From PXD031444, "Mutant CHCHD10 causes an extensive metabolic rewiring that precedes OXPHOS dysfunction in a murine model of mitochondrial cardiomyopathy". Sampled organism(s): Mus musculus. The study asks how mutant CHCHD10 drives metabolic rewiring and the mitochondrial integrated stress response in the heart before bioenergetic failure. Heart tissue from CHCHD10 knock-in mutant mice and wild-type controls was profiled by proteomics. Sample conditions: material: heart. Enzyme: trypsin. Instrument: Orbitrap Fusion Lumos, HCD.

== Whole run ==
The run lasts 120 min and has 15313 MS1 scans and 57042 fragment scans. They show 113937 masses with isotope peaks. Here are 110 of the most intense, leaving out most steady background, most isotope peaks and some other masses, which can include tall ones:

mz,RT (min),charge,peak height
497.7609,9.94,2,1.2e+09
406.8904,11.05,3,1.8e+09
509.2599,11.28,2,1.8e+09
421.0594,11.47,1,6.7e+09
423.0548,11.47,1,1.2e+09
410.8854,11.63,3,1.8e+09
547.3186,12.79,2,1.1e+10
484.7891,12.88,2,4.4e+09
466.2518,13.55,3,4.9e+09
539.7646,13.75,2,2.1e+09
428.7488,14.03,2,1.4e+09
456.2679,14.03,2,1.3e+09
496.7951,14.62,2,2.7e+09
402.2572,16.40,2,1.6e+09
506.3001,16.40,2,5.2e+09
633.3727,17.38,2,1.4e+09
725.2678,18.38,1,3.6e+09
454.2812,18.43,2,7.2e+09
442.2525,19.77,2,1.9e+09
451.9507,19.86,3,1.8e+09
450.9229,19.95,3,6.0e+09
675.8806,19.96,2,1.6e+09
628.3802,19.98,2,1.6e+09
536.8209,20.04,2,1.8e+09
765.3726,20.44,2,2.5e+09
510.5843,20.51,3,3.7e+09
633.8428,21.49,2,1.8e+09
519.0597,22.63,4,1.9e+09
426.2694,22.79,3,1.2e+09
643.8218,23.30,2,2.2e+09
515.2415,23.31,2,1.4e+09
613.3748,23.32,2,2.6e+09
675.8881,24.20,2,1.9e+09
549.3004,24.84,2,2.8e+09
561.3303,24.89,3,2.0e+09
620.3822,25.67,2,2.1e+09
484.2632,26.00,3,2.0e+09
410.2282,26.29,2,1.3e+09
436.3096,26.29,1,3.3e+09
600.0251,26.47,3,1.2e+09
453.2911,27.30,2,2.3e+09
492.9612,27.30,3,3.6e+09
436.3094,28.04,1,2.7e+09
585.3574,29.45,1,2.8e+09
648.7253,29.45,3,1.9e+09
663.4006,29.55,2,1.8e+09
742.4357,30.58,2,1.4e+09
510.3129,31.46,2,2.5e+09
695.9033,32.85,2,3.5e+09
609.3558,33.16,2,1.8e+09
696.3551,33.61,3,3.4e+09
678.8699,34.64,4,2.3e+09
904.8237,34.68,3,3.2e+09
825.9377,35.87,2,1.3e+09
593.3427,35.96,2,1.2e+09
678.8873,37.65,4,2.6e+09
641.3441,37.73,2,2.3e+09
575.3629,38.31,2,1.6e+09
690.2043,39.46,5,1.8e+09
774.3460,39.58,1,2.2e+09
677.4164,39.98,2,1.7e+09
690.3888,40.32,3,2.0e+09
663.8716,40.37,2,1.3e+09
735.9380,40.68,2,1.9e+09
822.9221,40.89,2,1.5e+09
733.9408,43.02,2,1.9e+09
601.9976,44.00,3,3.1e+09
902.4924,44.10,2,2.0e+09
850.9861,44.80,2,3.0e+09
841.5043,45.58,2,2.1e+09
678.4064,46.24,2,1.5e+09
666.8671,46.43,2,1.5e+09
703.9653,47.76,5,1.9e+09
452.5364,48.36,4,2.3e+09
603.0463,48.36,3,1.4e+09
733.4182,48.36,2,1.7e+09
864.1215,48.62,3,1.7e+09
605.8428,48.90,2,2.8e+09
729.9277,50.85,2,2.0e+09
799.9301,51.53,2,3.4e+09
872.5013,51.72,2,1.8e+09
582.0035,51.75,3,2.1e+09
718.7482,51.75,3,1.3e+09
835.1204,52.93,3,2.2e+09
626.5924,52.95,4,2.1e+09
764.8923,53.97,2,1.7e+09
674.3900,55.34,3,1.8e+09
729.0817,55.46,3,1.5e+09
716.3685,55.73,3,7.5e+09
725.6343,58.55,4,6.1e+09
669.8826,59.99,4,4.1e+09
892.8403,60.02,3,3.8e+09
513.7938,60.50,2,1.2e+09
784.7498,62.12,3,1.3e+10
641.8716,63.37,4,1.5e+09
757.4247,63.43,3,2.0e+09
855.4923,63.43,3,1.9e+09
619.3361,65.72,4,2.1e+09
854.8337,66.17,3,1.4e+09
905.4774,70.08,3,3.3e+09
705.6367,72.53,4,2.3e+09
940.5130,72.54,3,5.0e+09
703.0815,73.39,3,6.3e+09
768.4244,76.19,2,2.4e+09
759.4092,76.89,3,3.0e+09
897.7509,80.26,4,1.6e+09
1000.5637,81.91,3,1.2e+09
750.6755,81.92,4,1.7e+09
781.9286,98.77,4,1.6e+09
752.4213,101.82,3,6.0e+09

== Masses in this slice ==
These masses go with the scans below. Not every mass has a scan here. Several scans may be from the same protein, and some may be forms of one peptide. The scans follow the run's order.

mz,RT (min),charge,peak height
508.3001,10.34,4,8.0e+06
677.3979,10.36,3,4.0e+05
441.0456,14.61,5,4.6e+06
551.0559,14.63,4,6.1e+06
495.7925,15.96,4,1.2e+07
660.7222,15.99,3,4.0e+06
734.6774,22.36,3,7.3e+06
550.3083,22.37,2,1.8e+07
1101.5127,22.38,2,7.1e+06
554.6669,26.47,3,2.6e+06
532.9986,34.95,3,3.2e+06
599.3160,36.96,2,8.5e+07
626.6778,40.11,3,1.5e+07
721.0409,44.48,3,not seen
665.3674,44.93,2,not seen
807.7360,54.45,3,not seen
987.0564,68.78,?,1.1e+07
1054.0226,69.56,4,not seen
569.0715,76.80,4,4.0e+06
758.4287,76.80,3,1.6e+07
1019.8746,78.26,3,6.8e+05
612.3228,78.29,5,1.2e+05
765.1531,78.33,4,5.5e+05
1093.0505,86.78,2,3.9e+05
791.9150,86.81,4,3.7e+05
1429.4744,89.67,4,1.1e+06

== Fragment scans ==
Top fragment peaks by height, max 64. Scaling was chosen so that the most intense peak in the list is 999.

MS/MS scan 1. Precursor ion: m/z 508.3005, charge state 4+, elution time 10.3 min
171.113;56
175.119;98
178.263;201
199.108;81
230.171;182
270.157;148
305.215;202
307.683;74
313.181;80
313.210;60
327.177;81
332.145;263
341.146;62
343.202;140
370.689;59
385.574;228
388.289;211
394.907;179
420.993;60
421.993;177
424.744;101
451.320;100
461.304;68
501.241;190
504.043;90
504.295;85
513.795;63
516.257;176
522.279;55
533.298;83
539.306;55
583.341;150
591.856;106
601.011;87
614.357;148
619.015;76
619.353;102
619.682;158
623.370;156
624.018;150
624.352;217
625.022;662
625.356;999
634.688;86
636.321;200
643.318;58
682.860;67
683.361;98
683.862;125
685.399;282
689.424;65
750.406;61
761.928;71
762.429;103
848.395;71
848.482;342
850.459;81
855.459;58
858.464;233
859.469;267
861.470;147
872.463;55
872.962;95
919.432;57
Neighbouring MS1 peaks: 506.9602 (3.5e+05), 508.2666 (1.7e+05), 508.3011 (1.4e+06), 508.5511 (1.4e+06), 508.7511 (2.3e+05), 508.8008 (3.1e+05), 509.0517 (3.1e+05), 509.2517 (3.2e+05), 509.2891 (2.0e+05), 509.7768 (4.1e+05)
Best match: RRPENPK(+304.21)PQDGK(+304.21), 0.99
Peaks accounted for: 451.320 = y1 | 623.370 = y3 | 848.482 = y5 | 424.744 = y5++ | 689.424 = y7++ | 313.210 = b2 | 539.306 = b4 | 270.157 = b4++ | 327.177 = b5++ | 750.406 = b6 | 591.856 = b7++ | 394.907 = b7+++ | 761.928 = b10++ | 522.279 = b4-NH3 | 636.321 = b5-NH3 | 583.341 = b7-NH3++ | 504.043 = precursor-NH3++++ | 341.146 = internal PEN | 305.215 = intact tag | 504.295 = precursor-NH3++++ 13C | 762.429 = b10++ 13C

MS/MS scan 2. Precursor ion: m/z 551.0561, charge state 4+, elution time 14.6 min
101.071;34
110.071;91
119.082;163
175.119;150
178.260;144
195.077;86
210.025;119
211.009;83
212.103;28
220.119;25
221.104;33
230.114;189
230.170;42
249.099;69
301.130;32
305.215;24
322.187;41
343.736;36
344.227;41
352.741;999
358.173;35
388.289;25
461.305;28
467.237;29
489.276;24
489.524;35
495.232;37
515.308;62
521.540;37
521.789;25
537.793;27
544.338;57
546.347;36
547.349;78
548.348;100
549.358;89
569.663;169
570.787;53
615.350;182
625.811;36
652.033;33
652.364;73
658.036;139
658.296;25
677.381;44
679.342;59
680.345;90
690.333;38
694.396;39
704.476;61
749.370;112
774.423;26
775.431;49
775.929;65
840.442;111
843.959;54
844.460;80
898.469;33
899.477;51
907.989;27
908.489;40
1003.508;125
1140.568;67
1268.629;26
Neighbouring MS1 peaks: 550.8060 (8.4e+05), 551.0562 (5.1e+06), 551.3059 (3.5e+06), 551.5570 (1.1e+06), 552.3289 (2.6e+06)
Best match: TQQHYYEK(+304.21)DPK(+304.21)R, 0.98
Peaks accounted for: 175.119 = y1 | 704.476 = y3 | 352.741 = y3++ | 515.308 = y7+++ | 569.663 = y8+++ | 615.350 = y9+++ | 658.036 = y10+++ | 230.114 = b2 | 358.173 = b3 | 495.232 = b4 | 658.296 = b5 | 749.370 = b9++ | 344.227 = y3-NH3++ | 212.103 = b2-H2O | 467.237 = a4 | 301.130 = internal HY | 677.381 = internal EK(+304.21)D | 840.442 = internal YEK(+304.21)D | 101.071 = imm. Q | 110.071 = imm. H | 305.215 = intact tag

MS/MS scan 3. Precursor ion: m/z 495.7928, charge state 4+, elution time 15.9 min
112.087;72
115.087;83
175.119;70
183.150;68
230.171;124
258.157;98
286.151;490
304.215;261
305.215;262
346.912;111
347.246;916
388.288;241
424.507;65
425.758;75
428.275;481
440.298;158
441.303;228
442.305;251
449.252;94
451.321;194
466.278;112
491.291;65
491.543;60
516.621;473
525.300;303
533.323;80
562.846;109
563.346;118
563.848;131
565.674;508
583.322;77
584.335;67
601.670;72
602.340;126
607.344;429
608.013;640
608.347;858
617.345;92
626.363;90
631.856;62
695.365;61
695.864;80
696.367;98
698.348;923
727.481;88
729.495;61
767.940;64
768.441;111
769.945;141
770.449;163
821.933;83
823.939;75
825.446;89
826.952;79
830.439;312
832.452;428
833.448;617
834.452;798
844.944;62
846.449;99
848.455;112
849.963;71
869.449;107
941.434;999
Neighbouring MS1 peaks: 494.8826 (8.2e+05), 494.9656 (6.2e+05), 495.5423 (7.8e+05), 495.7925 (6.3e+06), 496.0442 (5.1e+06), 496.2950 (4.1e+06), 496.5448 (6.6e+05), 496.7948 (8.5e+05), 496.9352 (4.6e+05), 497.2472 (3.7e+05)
Best match: (+42.01)-SRPLSDQDK(+304.21)RK(+304.21), 0.90
Peaks accounted for: 451.321 = y1 | 304.215 = y2++ | 347.246 = y3+++ | 428.275 = y5+++ | 533.323 = y8+++ | 565.674 = y9+++ | 424.507 = y9++++ | 286.151 = b2 | 583.322 = b5 | 698.348 = b6 | 941.434 = b8 | 258.157 = a2 | 491.291 = precursor-H2O++++ | 112.087 = imm. R-NH3 | 305.215 = intact tag | 491.543 = precursor-H2O++++ 13C

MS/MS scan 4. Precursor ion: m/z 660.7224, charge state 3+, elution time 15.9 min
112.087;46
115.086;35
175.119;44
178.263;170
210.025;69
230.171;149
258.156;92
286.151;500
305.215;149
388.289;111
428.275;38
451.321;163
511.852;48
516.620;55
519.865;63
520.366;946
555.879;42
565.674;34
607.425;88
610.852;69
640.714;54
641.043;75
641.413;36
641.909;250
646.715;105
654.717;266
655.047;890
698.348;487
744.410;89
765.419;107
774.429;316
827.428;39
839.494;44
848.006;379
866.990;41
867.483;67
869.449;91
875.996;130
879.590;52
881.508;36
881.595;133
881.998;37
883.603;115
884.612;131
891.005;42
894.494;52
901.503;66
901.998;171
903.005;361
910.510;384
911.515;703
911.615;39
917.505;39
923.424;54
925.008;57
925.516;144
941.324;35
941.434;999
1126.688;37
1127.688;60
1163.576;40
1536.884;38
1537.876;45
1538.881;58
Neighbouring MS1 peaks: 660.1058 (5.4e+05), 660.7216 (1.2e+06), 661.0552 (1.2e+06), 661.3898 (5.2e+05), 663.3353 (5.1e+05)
The same neutral mass as scan 3, in a different charge state and at about the same time. Recurring here: scan 3's b2, b6, b8, y1 and y9+++.
Best match: (+42.01)-SRPLSDQDK(+304.21)RK(+304.21), 0.98
Peaks accounted for: 451.321 = y1 | 607.425 = y2 | 520.366 = y3++ | 641.909 = y5++ | 848.006 = y9++ | 565.674 = y9+++ | 286.151 = b2 | 698.348 = b6 | 941.434 = b8 | 765.419 = b10++ | 511.852 = y3-NH3++ | 839.494 = y9-NH3++ | 923.424 = b8-H2O | 258.156 = a2 | 654.717 = precursor-H2O+++ | 655.047 = precursor-NH3+++ | 112.087 = imm. R-NH3 | 305.215 = intact tag

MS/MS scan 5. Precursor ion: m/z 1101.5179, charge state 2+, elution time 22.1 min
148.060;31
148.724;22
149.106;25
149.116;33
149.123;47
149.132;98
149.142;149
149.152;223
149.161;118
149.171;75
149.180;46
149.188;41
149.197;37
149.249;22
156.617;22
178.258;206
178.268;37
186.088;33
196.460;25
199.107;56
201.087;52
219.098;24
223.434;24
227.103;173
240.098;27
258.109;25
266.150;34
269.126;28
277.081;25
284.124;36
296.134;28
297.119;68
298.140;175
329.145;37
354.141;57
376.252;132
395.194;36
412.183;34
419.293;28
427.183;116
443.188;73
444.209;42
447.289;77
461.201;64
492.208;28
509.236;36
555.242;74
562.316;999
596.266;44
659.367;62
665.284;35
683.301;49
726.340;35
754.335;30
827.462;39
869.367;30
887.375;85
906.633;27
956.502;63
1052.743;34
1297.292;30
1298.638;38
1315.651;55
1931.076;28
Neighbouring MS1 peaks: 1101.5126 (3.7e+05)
Best match: (+304.21)-AADPPAENSSAPEAEQGGAE, 0.90
Peaks accounted for: 148.060 = y1 | 219.098 = y2 | 461.201 = y5 | 887.375 = y9 | 376.252 = b1 | 447.289 = b2 | 562.316 = b3 | 659.367 = b4 | 827.462 = b6 | 956.502 = b7 | 1315.651 = b11 | 201.087 = y2-H2O | 258.109 = y3-H2O | 443.188 = y5-H2O | 869.367 = y9-H2O | 419.293 = a2 | 186.088 = internal QG | 199.107 = internal PE-CO | 227.103 = internal PE | 266.150 = internal PPA | 284.124 = internal ADP | 298.140 = internal PAE | 329.145 = internal AEQ | 395.194 = internal PPAE | 412.183 = internal PAEN | 427.183 = internal PEAE | 509.236 = internal PPAEN | 555.242 = internal PEAEQ | 596.266 = internal PPAENS

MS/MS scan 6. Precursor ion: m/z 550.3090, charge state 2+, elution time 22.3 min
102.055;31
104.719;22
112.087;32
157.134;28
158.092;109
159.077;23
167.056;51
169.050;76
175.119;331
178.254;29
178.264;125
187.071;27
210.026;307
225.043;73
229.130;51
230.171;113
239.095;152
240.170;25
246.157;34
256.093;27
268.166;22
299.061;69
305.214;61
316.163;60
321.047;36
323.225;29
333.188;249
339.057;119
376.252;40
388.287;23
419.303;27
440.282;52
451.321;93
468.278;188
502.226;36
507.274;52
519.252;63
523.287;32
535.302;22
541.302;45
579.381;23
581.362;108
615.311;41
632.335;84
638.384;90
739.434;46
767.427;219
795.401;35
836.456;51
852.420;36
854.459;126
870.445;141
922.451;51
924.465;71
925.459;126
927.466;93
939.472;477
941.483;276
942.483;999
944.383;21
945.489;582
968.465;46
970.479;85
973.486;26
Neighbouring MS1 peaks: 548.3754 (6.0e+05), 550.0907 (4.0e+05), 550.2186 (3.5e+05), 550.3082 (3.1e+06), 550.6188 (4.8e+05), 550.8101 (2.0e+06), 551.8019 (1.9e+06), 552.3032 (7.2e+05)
Best match: (+304.21)-YIGESAR, 0.99
Peaks accounted for: 175.119 = y1 | 246.157 = y2 | 333.188 = y3 | 519.252 = y5 | 632.335 = y6 | 468.278 = b1 | 581.362 = b2 | 638.384 = b3 | 767.427 = b4 | 854.459 = b5 | 158.092 = y1-NH3 | 229.130 = y2-NH3 | 316.163 = y3-NH3 | 502.226 = y5-NH3 | 615.311 = y6-NH3 | 836.456 = b5-H2O | 440.282 = a1 | 739.434 = a4 | 541.302 = precursor-H2O++ | 102.055 = imm. E | 112.087 = imm. R-NH3 | 305.214 = intact tag

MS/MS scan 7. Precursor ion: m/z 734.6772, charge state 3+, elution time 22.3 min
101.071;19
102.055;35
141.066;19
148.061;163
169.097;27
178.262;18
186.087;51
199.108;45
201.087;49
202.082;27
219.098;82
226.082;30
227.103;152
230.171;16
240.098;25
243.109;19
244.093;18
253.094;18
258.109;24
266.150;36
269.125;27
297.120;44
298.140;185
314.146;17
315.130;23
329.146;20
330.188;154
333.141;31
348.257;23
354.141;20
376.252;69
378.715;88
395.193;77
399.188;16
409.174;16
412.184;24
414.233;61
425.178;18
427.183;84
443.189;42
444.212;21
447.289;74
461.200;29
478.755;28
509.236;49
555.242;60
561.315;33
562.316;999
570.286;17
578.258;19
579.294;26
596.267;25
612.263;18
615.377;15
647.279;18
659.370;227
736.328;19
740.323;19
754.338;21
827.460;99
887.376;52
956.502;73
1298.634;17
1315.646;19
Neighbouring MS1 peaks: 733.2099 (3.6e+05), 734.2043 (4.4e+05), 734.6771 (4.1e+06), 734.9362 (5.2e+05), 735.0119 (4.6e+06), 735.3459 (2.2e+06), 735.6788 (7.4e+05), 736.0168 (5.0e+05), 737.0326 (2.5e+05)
The same neutral mass as scan 5, in a different charge state and at about the same time. The peaks in common include that scan's b4, b6, b7, b11, y1, y2, y5 and y9.
Best match: (+304.21)-AADPPAENSSAPEAEQGGAE, 0.99
Peaks accounted for: 148.061 = y1 | 219.098 = y2 | 333.141 = y4 | 461.200 = y5 | 887.376 = y9 | 376.252 = b1 | 447.289 = b2 | 562.316 = b3 | 659.370 = b4 | 827.460 = b6 | 956.502 = b7 | 1315.646 = b11 | 201.087 = y2-H2O | 258.109 = y3-H2O | 315.130 = y4-H2O | 443.189 = y5-H2O | 348.257 = a1 | 169.097 = internal PA | 186.087 = internal QG | 199.108 = internal PE-CO | 202.082 = internal NS | 226.082 = internal EN-H2O | 227.103 = internal PE | 243.109 = internal QGG | 244.093 = internal EN | 266.150 = internal PPA | 298.140 = internal PAE | 314.146 = internal QGGA | 329.146 = internal AEQ | 395.193 = internal PPAE | 412.184 = internal PAEN | 427.183 = internal PEAE | 509.236 = internal PPAEN | 555.242 = internal PEAEQ | 596.267 = internal PPAENS | 612.263 = internal PEAEQG | 101.071 = imm. Q | 102.055 = imm. E

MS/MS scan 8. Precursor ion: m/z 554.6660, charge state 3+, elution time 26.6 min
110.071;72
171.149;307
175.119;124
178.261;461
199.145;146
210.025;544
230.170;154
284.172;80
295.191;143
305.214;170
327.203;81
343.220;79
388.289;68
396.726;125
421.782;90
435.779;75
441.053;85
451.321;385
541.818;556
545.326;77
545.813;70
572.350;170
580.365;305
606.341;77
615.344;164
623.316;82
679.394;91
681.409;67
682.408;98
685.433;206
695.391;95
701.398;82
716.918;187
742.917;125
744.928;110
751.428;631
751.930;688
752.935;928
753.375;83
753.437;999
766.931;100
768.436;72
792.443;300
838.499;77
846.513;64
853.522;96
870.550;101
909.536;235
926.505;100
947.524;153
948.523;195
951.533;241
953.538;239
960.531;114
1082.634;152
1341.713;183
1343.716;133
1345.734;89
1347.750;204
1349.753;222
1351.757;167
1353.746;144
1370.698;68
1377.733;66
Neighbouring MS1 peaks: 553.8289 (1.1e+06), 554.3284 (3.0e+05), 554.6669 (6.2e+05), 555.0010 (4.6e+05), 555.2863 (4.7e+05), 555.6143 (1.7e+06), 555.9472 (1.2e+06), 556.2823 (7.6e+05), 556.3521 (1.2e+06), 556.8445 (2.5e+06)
Best match: (+304.21)-QRLPAPDEK(+304.21), 0.99
Peaks accounted for: 451.321 = y1 | 580.365 = y2 | 695.391 = y3 | 792.443 = y4 | 396.726 = y4++ | 960.531 = y6 | 295.191 = b2++ | 870.550 = b5 | 435.779 = b5++ | 1082.634 = b7 | 541.818 = b7++ | 606.341 = b8++ | 572.350 = b2-NH3 | 685.433 = b3-NH3 | 343.220 = b3-NH3++ | 853.522 = b5-NH3 | 305.214 = intact tag

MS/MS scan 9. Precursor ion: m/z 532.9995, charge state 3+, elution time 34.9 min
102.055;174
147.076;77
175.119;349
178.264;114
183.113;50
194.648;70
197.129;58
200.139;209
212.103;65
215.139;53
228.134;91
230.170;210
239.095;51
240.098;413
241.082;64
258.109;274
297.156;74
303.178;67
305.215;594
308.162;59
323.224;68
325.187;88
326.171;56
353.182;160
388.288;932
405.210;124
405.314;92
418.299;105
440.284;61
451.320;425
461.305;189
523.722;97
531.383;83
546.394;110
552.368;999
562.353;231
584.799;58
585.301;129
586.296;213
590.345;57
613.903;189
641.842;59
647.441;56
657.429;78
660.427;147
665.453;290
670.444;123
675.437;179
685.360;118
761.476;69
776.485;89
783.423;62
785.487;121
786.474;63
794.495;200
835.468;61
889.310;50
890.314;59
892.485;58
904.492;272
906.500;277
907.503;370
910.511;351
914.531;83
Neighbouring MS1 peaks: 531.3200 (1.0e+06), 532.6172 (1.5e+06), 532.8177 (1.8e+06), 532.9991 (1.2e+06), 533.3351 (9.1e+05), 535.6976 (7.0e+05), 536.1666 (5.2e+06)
Best match: EQLK(+304.21)ELTK(+304.21), 0.99
Peaks accounted for: 451.320 = y1 | 552.368 = y2 | 665.453 = y3 | 794.495 = y4 | 613.903 = y5++ | 670.444 = y6++ | 258.109 = b2 | 647.441 = y3-H2O | 776.485 = y4-H2O | 240.098 = b2-H2O | 241.082 = b2-NH3 | 353.182 = b3-H2O | 785.487 = b4-H2O | 786.474 = b4-NH3 | 914.531 = b5-H2O | 102.055 = a1 | 657.429 = internal LK(+304.21)E-H2O | 675.437 = internal LK(+304.21)E | 305.215 = intact tag

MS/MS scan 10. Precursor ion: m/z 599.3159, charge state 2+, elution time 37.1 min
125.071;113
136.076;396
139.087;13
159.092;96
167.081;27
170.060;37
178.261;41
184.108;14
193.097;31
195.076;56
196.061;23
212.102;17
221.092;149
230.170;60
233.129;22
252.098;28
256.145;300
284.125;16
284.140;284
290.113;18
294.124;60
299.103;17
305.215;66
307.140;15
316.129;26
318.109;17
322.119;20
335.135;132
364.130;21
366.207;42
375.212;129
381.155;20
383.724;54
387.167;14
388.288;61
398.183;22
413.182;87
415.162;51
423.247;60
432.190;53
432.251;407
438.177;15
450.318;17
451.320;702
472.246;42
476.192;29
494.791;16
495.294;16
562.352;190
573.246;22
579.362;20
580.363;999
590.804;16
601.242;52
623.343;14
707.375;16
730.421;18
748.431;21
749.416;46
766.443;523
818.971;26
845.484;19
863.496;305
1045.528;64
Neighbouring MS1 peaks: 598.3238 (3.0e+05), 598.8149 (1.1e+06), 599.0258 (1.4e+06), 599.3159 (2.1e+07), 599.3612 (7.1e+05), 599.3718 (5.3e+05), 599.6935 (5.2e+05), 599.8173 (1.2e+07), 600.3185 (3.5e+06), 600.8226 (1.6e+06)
Best match: YGNPWEK(+304.21), 0.95
Peaks accounted for: 451.320 = y1 | 580.363 = y2 | 766.443 = y3 | 863.496 = y4 | 432.251 = y4++ | 221.092 = b2 | 335.135 = b3 | 432.190 = b4 | 562.352 = y2-H2O | 748.431 = y3-H2O | 749.416 = y3-NH3 | 845.484 = y4-H2O | 423.247 = y4-H2O++ | 318.109 = b3-NH3 | 415.162 = b4-NH3 | 601.242 = b5-NH3 | 193.097 = a2 | 307.140 = a3 | 590.804 = precursor-NH3++ | 184.108 = internal NP-CO | 212.102 = internal NP | 256.145 = internal PW-CO | 284.140 = internal PW | 316.129 = internal WE | 398.183 = internal NPW | 413.182 = internal PWE | 136.076 = imm. Y | 159.092 = imm. W | 305.215 = intact tag

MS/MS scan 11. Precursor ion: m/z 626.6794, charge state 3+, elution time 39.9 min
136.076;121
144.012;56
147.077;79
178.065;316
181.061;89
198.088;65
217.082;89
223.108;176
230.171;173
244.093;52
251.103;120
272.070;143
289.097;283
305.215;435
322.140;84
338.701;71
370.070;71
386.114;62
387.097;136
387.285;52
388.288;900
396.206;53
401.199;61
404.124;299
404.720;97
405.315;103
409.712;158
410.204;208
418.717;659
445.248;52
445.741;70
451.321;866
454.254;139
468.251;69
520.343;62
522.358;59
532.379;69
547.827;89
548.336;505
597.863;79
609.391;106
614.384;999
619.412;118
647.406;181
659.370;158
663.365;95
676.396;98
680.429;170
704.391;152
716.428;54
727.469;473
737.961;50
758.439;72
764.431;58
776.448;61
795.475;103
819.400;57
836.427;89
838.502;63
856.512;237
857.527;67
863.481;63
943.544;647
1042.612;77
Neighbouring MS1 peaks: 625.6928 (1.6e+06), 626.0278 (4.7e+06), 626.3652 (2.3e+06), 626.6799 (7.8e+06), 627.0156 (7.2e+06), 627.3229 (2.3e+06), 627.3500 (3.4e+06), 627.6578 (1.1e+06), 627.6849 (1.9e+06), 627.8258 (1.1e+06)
Best match: C(+57.02)QDK(+304.21)VSELYK(+304.21), 0.99
Peaks accounted for: 451.321 = y1 | 614.384 = y2 | 727.469 = y3 | 856.512 = y4 | 943.544 = y5 | 1042.612 = y6 | 737.961 = y7++ | 795.475 = y8++ | 289.097 = b2 | 404.124 = b3 | 836.427 = b4 | 418.717 = b4++ | 468.251 = b5++ | 838.502 = y4-H2O | 272.070 = b2-NH3 | 386.114 = b3-H2O | 387.097 = b3-NH3 | 819.400 = b4-NH3 | 409.712 = b4-H2O++ | 410.204 = b4-NH3++ | 217.082 = internal SE | 244.093 = internal QD | 520.343 = internal DK(+304.21)-CO | 532.379 = internal K(+304.21)V | 548.336 = internal DK(+304.21) | 619.412 = internal K(+304.21)VS | 647.406 = internal DK(+304.21)V | 676.396 = internal QDK(+304.21) | 136.076 = imm. Y | 305.215 = intact tag

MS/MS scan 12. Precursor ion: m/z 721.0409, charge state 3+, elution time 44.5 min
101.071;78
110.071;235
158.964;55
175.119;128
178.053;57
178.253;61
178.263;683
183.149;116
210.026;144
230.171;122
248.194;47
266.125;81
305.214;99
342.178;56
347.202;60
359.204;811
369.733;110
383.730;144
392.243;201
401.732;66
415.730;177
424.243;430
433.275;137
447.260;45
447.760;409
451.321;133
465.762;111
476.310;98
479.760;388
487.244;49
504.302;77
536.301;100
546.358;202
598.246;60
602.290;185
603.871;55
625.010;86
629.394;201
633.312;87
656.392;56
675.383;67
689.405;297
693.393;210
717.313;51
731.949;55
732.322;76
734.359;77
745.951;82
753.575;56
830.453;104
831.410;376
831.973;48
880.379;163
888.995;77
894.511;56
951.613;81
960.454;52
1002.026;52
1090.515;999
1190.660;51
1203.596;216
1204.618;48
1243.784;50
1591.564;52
Best match: (+304.21)-QLM(+15.99)HQLPIYDQDPSR, 0.99
Peaks accounted for: 175.119 = y1 | 359.204 = y3 | 602.290 = y5 | 717.313 = y6 | 880.379 = y7 | 1090.515 = y9 | 1203.596 = y10 | 433.275 = b1 | 546.358 = b2 | 693.393 = b3 | 830.453 = b4 | 415.730 = b4++ | 479.760 = b5++ | 536.301 = b6++ | 342.178 = y3-NH3 | 629.394 = b3-CH4SO | 675.383 = b3-H2O | 894.511 = b5-CH4SO | 266.125 = internal HQ | 732.322 = internal PIYDQD | 101.071 = imm. Q | 110.071 = imm. H | 305.214 = intact tag

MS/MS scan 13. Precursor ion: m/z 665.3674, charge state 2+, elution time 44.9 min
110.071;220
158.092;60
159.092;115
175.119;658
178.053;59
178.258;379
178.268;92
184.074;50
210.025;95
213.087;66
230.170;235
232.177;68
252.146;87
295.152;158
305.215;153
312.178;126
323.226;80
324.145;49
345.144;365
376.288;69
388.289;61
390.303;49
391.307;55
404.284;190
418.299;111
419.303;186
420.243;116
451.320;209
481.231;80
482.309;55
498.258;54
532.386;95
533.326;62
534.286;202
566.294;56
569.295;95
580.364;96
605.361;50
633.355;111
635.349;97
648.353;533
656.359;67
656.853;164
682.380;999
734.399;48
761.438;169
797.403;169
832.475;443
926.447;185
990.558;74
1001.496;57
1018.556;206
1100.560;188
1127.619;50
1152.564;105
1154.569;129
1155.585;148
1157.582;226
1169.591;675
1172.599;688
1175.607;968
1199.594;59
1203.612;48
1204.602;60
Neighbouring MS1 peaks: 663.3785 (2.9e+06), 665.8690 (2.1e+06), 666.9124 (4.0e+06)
Best match: (+304.21)-VEDLAWHR, 0.99
Peaks accounted for: 175.119 = y1 | 312.178 = y2 | 498.258 = y3 | 569.295 = y4 | 682.380 = y5 | 797.403 = y6 | 926.447 = y7 | 404.284 = b1 | 533.326 = b2 | 648.353 = b3 | 761.438 = b4 | 832.475 = b5 | 1018.556 = b6 | 158.092 = y1-NH3 | 295.152 = y2-NH3 | 481.231 = y3-NH3 | 376.288 = a1 | 990.558 = a6 | 656.359 = precursor-H2O++ | 656.853 = precursor-NH3++ | 324.145 = internal WH | 110.071 = imm. H | 159.092 = imm. W | 305.215 = intact tag

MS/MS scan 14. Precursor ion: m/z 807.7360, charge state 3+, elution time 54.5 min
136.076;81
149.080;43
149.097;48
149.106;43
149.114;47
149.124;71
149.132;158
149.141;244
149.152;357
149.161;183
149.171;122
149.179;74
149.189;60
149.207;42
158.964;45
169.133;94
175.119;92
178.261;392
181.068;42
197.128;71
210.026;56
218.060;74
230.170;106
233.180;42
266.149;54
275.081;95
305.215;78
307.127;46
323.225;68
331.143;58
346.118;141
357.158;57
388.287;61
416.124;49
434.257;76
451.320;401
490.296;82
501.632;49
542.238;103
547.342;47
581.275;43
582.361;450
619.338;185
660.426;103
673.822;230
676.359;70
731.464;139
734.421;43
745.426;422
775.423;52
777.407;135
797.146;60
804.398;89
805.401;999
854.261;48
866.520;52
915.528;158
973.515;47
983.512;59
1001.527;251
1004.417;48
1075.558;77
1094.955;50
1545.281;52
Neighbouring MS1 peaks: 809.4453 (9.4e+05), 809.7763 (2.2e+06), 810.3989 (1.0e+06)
Best match: (+304.21)-NAEGEPVC(+57.02)NAC(+57.02)GLYMK(+304.21), 0.99
Peaks accounted for: 451.320 = y1 | 582.361 = y2 | 745.426 = y3 | 915.528 = y5 | 1075.558 = y6 | 490.296 = b2 | 619.338 = b3 | 676.359 = b4 | 805.401 = b5 | 1001.527 = b7 | 983.512 = b7-H2O | 777.407 = a5 | 169.133 = internal PV-CO | 197.128 = internal PV | 218.060 = internal C(+57.02)G | 275.081 = internal C(+57.02)N | 331.143 = internal C(+57.02)GL | 346.118 = internal C(+57.02)NA | 357.158 = internal PVC(+57.02) | 542.238 = internal PVC(+57.02)NA | 136.076 = imm. Y | 305.215 = intact tag

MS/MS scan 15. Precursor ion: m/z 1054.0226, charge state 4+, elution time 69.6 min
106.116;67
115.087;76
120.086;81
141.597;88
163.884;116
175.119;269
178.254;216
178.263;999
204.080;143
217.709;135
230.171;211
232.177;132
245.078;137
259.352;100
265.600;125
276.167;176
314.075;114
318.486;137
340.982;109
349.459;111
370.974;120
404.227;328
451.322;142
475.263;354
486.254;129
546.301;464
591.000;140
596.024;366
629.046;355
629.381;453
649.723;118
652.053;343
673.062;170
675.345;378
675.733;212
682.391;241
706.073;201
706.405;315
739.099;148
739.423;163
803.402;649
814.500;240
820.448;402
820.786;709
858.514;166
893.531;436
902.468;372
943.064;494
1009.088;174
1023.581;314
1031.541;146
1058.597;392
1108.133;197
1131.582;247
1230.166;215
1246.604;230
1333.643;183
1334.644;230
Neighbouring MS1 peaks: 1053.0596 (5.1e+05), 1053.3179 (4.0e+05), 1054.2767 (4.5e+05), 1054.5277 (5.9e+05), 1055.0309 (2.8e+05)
Best match: (+304.21)-K(+304.21)K(+304.21)EAEESAVC(+57.02)AVEDMEC(+57.02)SDTQVQEAAQTR picked at isotope +1, 0.99
Peaks accounted for: 175.119 = y1 | 276.167 = y2 | 404.227 = y3 | 475.263 = y4 | 546.301 = y5 | 675.345 = y6 | 803.402 = y7 | 902.468 = y8 | 1131.582 = y10 | 1246.604 = y11 | 1333.643 = y12 | 814.500 = b6++ | 893.531 = b8++ | 596.024 = b8+++ | 943.064 = b9++ | 629.046 = b9+++ | 682.391 = b10+++ | 1058.597 = b11++ | 706.073 = b11+++ | 1108.133 = b12++ | 739.099 = b12+++ | 1230.166 = b14++ | 820.448 = b14+++ | 245.078 = internal ED | 629.381 = b9+++ 13C | 706.405 = b11+++ 13C | 820.786 = b14+++ 13C | 1334.644 = y12 13C

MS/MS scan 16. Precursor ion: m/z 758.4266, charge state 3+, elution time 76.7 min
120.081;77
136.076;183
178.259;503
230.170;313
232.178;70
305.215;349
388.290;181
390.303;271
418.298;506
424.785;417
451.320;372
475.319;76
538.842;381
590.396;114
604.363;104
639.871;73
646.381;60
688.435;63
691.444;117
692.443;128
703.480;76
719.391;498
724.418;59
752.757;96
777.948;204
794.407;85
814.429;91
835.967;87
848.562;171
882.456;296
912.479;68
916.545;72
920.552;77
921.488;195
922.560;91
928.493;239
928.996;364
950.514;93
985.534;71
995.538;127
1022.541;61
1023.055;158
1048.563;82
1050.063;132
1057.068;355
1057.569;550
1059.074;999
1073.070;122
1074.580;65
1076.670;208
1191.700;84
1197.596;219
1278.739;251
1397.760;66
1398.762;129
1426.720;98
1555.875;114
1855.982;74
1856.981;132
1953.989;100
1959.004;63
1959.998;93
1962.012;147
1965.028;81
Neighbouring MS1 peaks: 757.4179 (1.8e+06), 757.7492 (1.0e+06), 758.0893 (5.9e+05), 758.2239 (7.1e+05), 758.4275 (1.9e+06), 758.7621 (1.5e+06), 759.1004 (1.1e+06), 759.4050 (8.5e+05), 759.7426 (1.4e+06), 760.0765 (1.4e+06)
Best match: (+304.21)-IGEDYISDLDQLRK(+304.21), 0.99
Peaks accounted for: 451.320 = y1 | 848.562 = y4 | 424.785 = y4++ | 1076.670 = y6 | 538.842 = y6++ | 1191.700 = y7 | 1278.739 = y8 | 639.871 = y8++ | 777.948 = y10++ | 1855.982 = y13 | 928.493 = y13++ | 418.298 = b1 | 475.319 = b2 | 604.363 = b3 | 719.391 = b4 | 882.456 = b5 | 995.538 = b6 | 1197.596 = b8 | 590.396 = y2-NH3 | 703.480 = y3-NH3 | 390.303 = a1 | 752.757 = precursor-NH3+++ | 136.076 = imm. Y | 305.215 = intact tag | 928.996 = y13++ 13C | 1856.981 = y13 13C

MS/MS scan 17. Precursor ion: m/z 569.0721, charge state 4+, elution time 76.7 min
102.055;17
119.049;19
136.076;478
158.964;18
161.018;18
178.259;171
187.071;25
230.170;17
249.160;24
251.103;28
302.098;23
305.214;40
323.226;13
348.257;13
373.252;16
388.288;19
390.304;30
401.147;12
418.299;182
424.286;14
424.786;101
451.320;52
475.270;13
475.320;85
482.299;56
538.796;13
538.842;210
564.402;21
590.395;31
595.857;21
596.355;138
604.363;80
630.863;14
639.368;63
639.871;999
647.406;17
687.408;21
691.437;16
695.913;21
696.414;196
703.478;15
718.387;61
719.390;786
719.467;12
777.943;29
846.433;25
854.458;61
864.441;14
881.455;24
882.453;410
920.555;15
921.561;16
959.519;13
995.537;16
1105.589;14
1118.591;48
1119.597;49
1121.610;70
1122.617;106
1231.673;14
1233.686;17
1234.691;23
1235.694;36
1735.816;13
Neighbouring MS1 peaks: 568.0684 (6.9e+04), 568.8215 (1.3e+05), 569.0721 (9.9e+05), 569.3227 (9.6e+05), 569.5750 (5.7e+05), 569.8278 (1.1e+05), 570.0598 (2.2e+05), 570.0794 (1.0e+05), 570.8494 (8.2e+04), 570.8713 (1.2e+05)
The same neutral mass as scan 16, at another charge and at about the same time. Recurring here: that scan's b4, b5, b6, y1, y4++, y6++, y8++ and y10++.
Best match: (+304.21)-IGEDYISDLDQLRK(+304.21), 0.99
Peaks accounted for: 451.320 = y1 | 424.786 = y4++ | 482.299 = y5++ | 538.842 = y6++ | 596.355 = y7++ | 639.871 = y8++ | 696.414 = y9++ | 777.943 = y10++ | 418.299 = b1 | 475.320 = b2 | 604.363 = b3 | 719.390 = b4 | 882.453 = b5 | 995.537 = b6 | 590.395 = y2-NH3 | 703.478 = y3-NH3 | 630.863 = y8-H2O++ | 687.408 = y9-H2O++ | 864.441 = b5-H2O | 390.304 = a1 | 854.458 = a5 | 187.071 = internal GE | 302.098 = internal GED | 102.055 = imm. E | 136.076 = imm. Y | 305.214 = intact tag

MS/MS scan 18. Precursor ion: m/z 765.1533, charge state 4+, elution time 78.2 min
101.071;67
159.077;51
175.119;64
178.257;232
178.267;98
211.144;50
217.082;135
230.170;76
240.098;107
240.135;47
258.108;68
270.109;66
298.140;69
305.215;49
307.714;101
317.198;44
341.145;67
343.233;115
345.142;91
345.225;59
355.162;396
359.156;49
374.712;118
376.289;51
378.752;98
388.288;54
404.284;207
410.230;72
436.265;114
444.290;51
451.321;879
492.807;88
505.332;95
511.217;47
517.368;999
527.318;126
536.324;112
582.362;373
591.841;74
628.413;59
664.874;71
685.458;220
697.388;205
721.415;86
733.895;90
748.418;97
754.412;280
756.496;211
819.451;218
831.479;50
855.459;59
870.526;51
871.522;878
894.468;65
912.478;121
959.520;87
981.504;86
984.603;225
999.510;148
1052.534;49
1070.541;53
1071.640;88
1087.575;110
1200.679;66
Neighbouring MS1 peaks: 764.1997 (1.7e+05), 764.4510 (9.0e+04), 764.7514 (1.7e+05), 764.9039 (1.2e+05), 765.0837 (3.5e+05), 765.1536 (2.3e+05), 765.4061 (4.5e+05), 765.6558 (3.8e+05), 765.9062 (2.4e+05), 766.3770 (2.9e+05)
Best match: (+304.21)-VIPAADLSEQISTAGTEASGTGN(+0.98)MK(+304.21), 0.99
Peaks accounted for: 451.321 = y1 | 582.362 = y2 | 697.388 = y3 | 754.412 = y4 | 855.459 = y5 | 912.478 = y6 | 999.510 = y7 | 1070.541 = y8 | 404.284 = b1 | 517.368 = b2 | 685.458 = b4 | 756.496 = b5 | 871.522 = b6 | 984.603 = b7 | 1071.640 = b8 | 1200.679 = b9 | 894.468 = y6-H2O | 981.504 = y7-H2O | 1052.534 = y8-H2O | 376.289 = a1 | 159.077 = internal GT | 211.144 = internal IP | 217.082 = internal SE | 240.098 = internal EQ-H2O | 240.135 = internal PAA | 258.108 = internal EQ | 345.142 = internal SEQ | 355.162 = internal PAAD | 359.156 = internal AGTE | 101.071 = imm. Q | 305.215 = intact tag

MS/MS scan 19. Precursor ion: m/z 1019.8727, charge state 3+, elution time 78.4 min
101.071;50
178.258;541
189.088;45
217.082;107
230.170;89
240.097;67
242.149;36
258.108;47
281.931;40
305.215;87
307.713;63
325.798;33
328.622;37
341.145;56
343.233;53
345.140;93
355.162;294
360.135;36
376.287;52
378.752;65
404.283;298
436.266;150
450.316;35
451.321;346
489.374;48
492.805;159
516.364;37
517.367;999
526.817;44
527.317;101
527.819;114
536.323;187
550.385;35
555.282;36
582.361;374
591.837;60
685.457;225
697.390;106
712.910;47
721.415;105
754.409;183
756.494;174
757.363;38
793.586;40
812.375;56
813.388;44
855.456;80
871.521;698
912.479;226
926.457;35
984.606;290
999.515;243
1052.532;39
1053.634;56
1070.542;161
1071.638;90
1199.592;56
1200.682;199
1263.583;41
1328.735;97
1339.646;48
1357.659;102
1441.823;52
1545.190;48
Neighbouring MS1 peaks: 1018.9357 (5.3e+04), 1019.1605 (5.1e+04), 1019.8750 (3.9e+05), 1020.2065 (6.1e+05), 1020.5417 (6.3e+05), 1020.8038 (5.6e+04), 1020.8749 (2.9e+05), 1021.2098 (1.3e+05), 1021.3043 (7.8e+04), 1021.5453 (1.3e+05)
The same neutral mass as scan 18, at another charge and at about the same time. Shared peaks include scan 18's y1, y2, y3, y4, y5, y6, y7 and y8.
Best match: (+304.21)-VIPAADLSEQISTAGTEASGTGN(+0.98)MK(+304.21), 0.99
Peaks accounted for: 451.321 = y1 | 582.361 = y2 | 697.390 = y3 | 754.409 = y4 | 855.456 = y5 | 912.479 = y6 | 999.515 = y7 | 1070.542 = y8 | 1199.592 = y9 | 1357.659 = y11 | 404.283 = b1 | 517.367 = b2 | 685.457 = b4 | 756.494 = b5 | 871.521 = b6 | 984.606 = b7 | 1071.638 = b8 | 1200.682 = b9 | 1328.735 = b10 | 1441.823 = b11 | 1052.532 = y8-H2O | 1339.646 = y11-H2O | 1053.634 = b8-H2O | 376.287 = a1 | 489.374 = a2 | 189.088 = internal ST | 217.082 = internal SE | 240.097 = internal EQ-H2O | 242.149 = internal QI | 258.108 = internal EQ | 345.140 = internal SEQ | 355.162 = internal PAAD | 101.071 = imm. Q | 305.215 = intact tag

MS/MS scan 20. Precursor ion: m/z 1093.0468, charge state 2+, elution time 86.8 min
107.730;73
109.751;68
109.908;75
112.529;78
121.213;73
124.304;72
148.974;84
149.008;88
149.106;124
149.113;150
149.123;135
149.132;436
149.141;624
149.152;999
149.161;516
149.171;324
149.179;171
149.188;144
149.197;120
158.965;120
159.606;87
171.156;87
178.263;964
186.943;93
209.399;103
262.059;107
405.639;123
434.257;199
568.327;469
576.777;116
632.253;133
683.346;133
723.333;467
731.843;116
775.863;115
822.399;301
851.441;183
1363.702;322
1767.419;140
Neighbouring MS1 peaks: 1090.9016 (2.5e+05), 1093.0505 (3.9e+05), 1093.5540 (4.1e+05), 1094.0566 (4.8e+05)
Best match: (+304.21)-EC(+57.02)EVPNSLTPADVFFR, 0.90
Peaks accounted for: 568.327 = y4 | 683.346 = y5 | 851.441 = y7 | 1363.702 = y12 | 434.257 = b1 | 723.333 = b3 | 822.399 = b4

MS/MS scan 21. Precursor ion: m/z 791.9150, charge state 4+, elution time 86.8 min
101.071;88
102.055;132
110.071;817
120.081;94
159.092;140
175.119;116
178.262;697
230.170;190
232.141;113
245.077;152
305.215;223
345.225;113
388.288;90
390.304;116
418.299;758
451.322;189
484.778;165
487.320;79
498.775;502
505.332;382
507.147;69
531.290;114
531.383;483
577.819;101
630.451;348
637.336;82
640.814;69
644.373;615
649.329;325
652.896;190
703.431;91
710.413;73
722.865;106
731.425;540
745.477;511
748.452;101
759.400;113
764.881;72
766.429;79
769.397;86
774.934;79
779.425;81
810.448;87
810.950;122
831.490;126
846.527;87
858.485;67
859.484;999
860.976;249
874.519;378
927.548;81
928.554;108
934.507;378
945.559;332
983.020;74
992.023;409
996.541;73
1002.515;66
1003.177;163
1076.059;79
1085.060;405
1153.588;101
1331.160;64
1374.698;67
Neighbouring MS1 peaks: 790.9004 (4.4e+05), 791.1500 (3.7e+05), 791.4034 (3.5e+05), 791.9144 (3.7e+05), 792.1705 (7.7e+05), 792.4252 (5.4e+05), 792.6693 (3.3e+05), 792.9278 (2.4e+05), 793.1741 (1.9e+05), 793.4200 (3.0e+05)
Best match: (+304.21)-ISPEQHWDFTAEDLK(+304.21)DLGEIGR, 0.90
Peaks accounted for: 175.119 = y1 | 232.141 = y2 | 345.225 = y3 | 531.290 = y5 | 644.373 = y6 | 759.400 = y7 | 652.896 = y9++ | 710.413 = y10++ | 774.934 = y11++ | 810.448 = y12++ | 860.976 = y13++ | 934.507 = y14++ | 992.023 = y15++ | 1085.060 = y16++ | 1153.588 = y17++ | 769.397 = y17+++ | 418.299 = b1 | 505.332 = b2 | 731.425 = b4 | 859.484 = b5 | 996.541 = b6 | 498.775 = b6++ | 649.329 = b8++ | 722.865 = b9++ | 983.020 = y15-H2O++ | 1076.059 = y16-H2O++ | 487.320 = b2-H2O | 640.814 = b8-NH3++ | 390.304 = a1 | 703.431 = a4 | 831.490 = a5 | 245.077 = internal ED | 101.071 = imm. Q | 102.055 = imm. E | 110.071 = imm. H | 120.081 = imm. F | 159.092 = imm. W | 305.215 = intact tag | 810.950 = y12++ 13C

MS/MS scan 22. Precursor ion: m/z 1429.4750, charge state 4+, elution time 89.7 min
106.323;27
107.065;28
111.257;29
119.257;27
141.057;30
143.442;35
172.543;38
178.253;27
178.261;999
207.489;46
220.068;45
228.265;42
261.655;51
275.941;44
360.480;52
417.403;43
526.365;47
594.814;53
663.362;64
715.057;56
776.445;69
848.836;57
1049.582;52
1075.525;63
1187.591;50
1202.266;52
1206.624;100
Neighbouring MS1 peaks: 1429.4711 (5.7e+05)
Best match: no peptide assigned

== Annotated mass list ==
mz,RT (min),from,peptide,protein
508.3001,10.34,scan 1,RRPENPK(+304.21)PQDGK(+304.21),Ybx1
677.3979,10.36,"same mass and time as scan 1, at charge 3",RRPENPK(+304.21)PQDGK(+304.21),Ybx1
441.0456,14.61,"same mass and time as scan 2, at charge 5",TQQHYYEK(+304.21)DPK(+304.21)R,Pygm
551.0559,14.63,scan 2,TQQHYYEK(+304.21)DPK(+304.21)R,Pygm
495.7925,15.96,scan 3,(+42.01)-SRPLSDQDK(+304.21)RK(+304.21),Pygm
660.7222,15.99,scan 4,(+42.01)-SRPLSDQDK(+304.21)RK(+304.21),Pygm
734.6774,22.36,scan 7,(+304.21)-AADPPAENSSAPEAEQGGAE,Ybx1
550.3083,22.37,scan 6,(+304.21)-YIGESAR,Psmc6
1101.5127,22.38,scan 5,(+304.21)-AADPPAENSSAPEAEQGGAE,Ybx1
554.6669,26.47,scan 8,(+304.21)-QRLPAPDEK(+304.21),Pygm
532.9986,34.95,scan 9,EQLK(+304.21)ELTK(+304.21),Psmc6
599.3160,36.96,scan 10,YGNPWEK(+304.21),Pygm (or a close relative)
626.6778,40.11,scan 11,C(+57.02)QDK(+304.21)VSELYK(+304.21),Pygm
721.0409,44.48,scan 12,(+304.21)-QLM(+15.99)HQLPIYDQDPSR,Lmcd1
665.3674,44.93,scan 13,(+304.21)-VEDLAWHR,Lmcd1
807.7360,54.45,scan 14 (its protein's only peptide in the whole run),(+304.21)-NAEGEPVC(+57.02)NAC(+57.02)GLYMK(+304.21),Gata4 (or a close relative) (rests on one peptide)
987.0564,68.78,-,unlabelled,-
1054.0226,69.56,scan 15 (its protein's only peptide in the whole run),(+304.21)-K(+304.21)K(+304.21)EAEESAVC(+57.02)AVEDMEC(+57.02)SDTQVQEAAQTR picked at isotope +1,Vrk1 (rests on one peptide)
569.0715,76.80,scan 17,(+304.21)-IGEDYISDLDQLRK(+304.21),Pygm
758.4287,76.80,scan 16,(+304.21)-IGEDYISDLDQLRK(+304.21),Pygm
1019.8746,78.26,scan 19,(+304.21)-VIPAADLSEQISTAGTEASGTGN(+0.98)MK(+304.21),Pygm
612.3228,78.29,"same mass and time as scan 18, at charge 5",(+304.21)-VIPAADLSEQISTAGTEASGTGN(+0.98)MK(+304.21),Pygm
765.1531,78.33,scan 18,(+304.21)-VIPAADLSEQISTAGTEASGTGN(+0.98)MK(+304.21),Pygm
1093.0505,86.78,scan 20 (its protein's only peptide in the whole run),(+304.21)-EC(+57.02)EVPNSLTPADVFFR,Nup133 (rests on one peptide)
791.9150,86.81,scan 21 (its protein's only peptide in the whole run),(+304.21)-ISPEQHWDFTAEDLK(+304.21)DLGEIGR,Map2k4 (rests on one peptide)
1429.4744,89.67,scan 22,unlabelled,-

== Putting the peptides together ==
- Scans 1, 5 and 7: 2 peptides of Y-box-binding protein 1 (Ybx1, P62960). These scans cover residues 288-299 and 303-322 of its 322 residues.
- Scans 2, 3, 4, 8, 10, 11, 16, 17, 18 and 19: 7 peptides of Glycogen phosphorylase, muscle form (Pygm, Q9WUB3). These scans cover residues 2-12, 71-82, 186-192, 508-521, 657-681, 784-793 and 833-841 of its 842 residues. 1 of the peptides could also come from a close relative.
- Scans 6 and 9: 2 peptides of 26S proteasome regulatory subunit 10B (Psmc6, P62334). These scans cover residues 31-38 and 207-213 of its 389 residues.
- Scans 12 and 13: 2 peptides of LIM and cysteine-rich domains protein 1 (Lmcd1, Q8VEE1). These scans cover residues 156-170 and 323-330 of its 365 residues.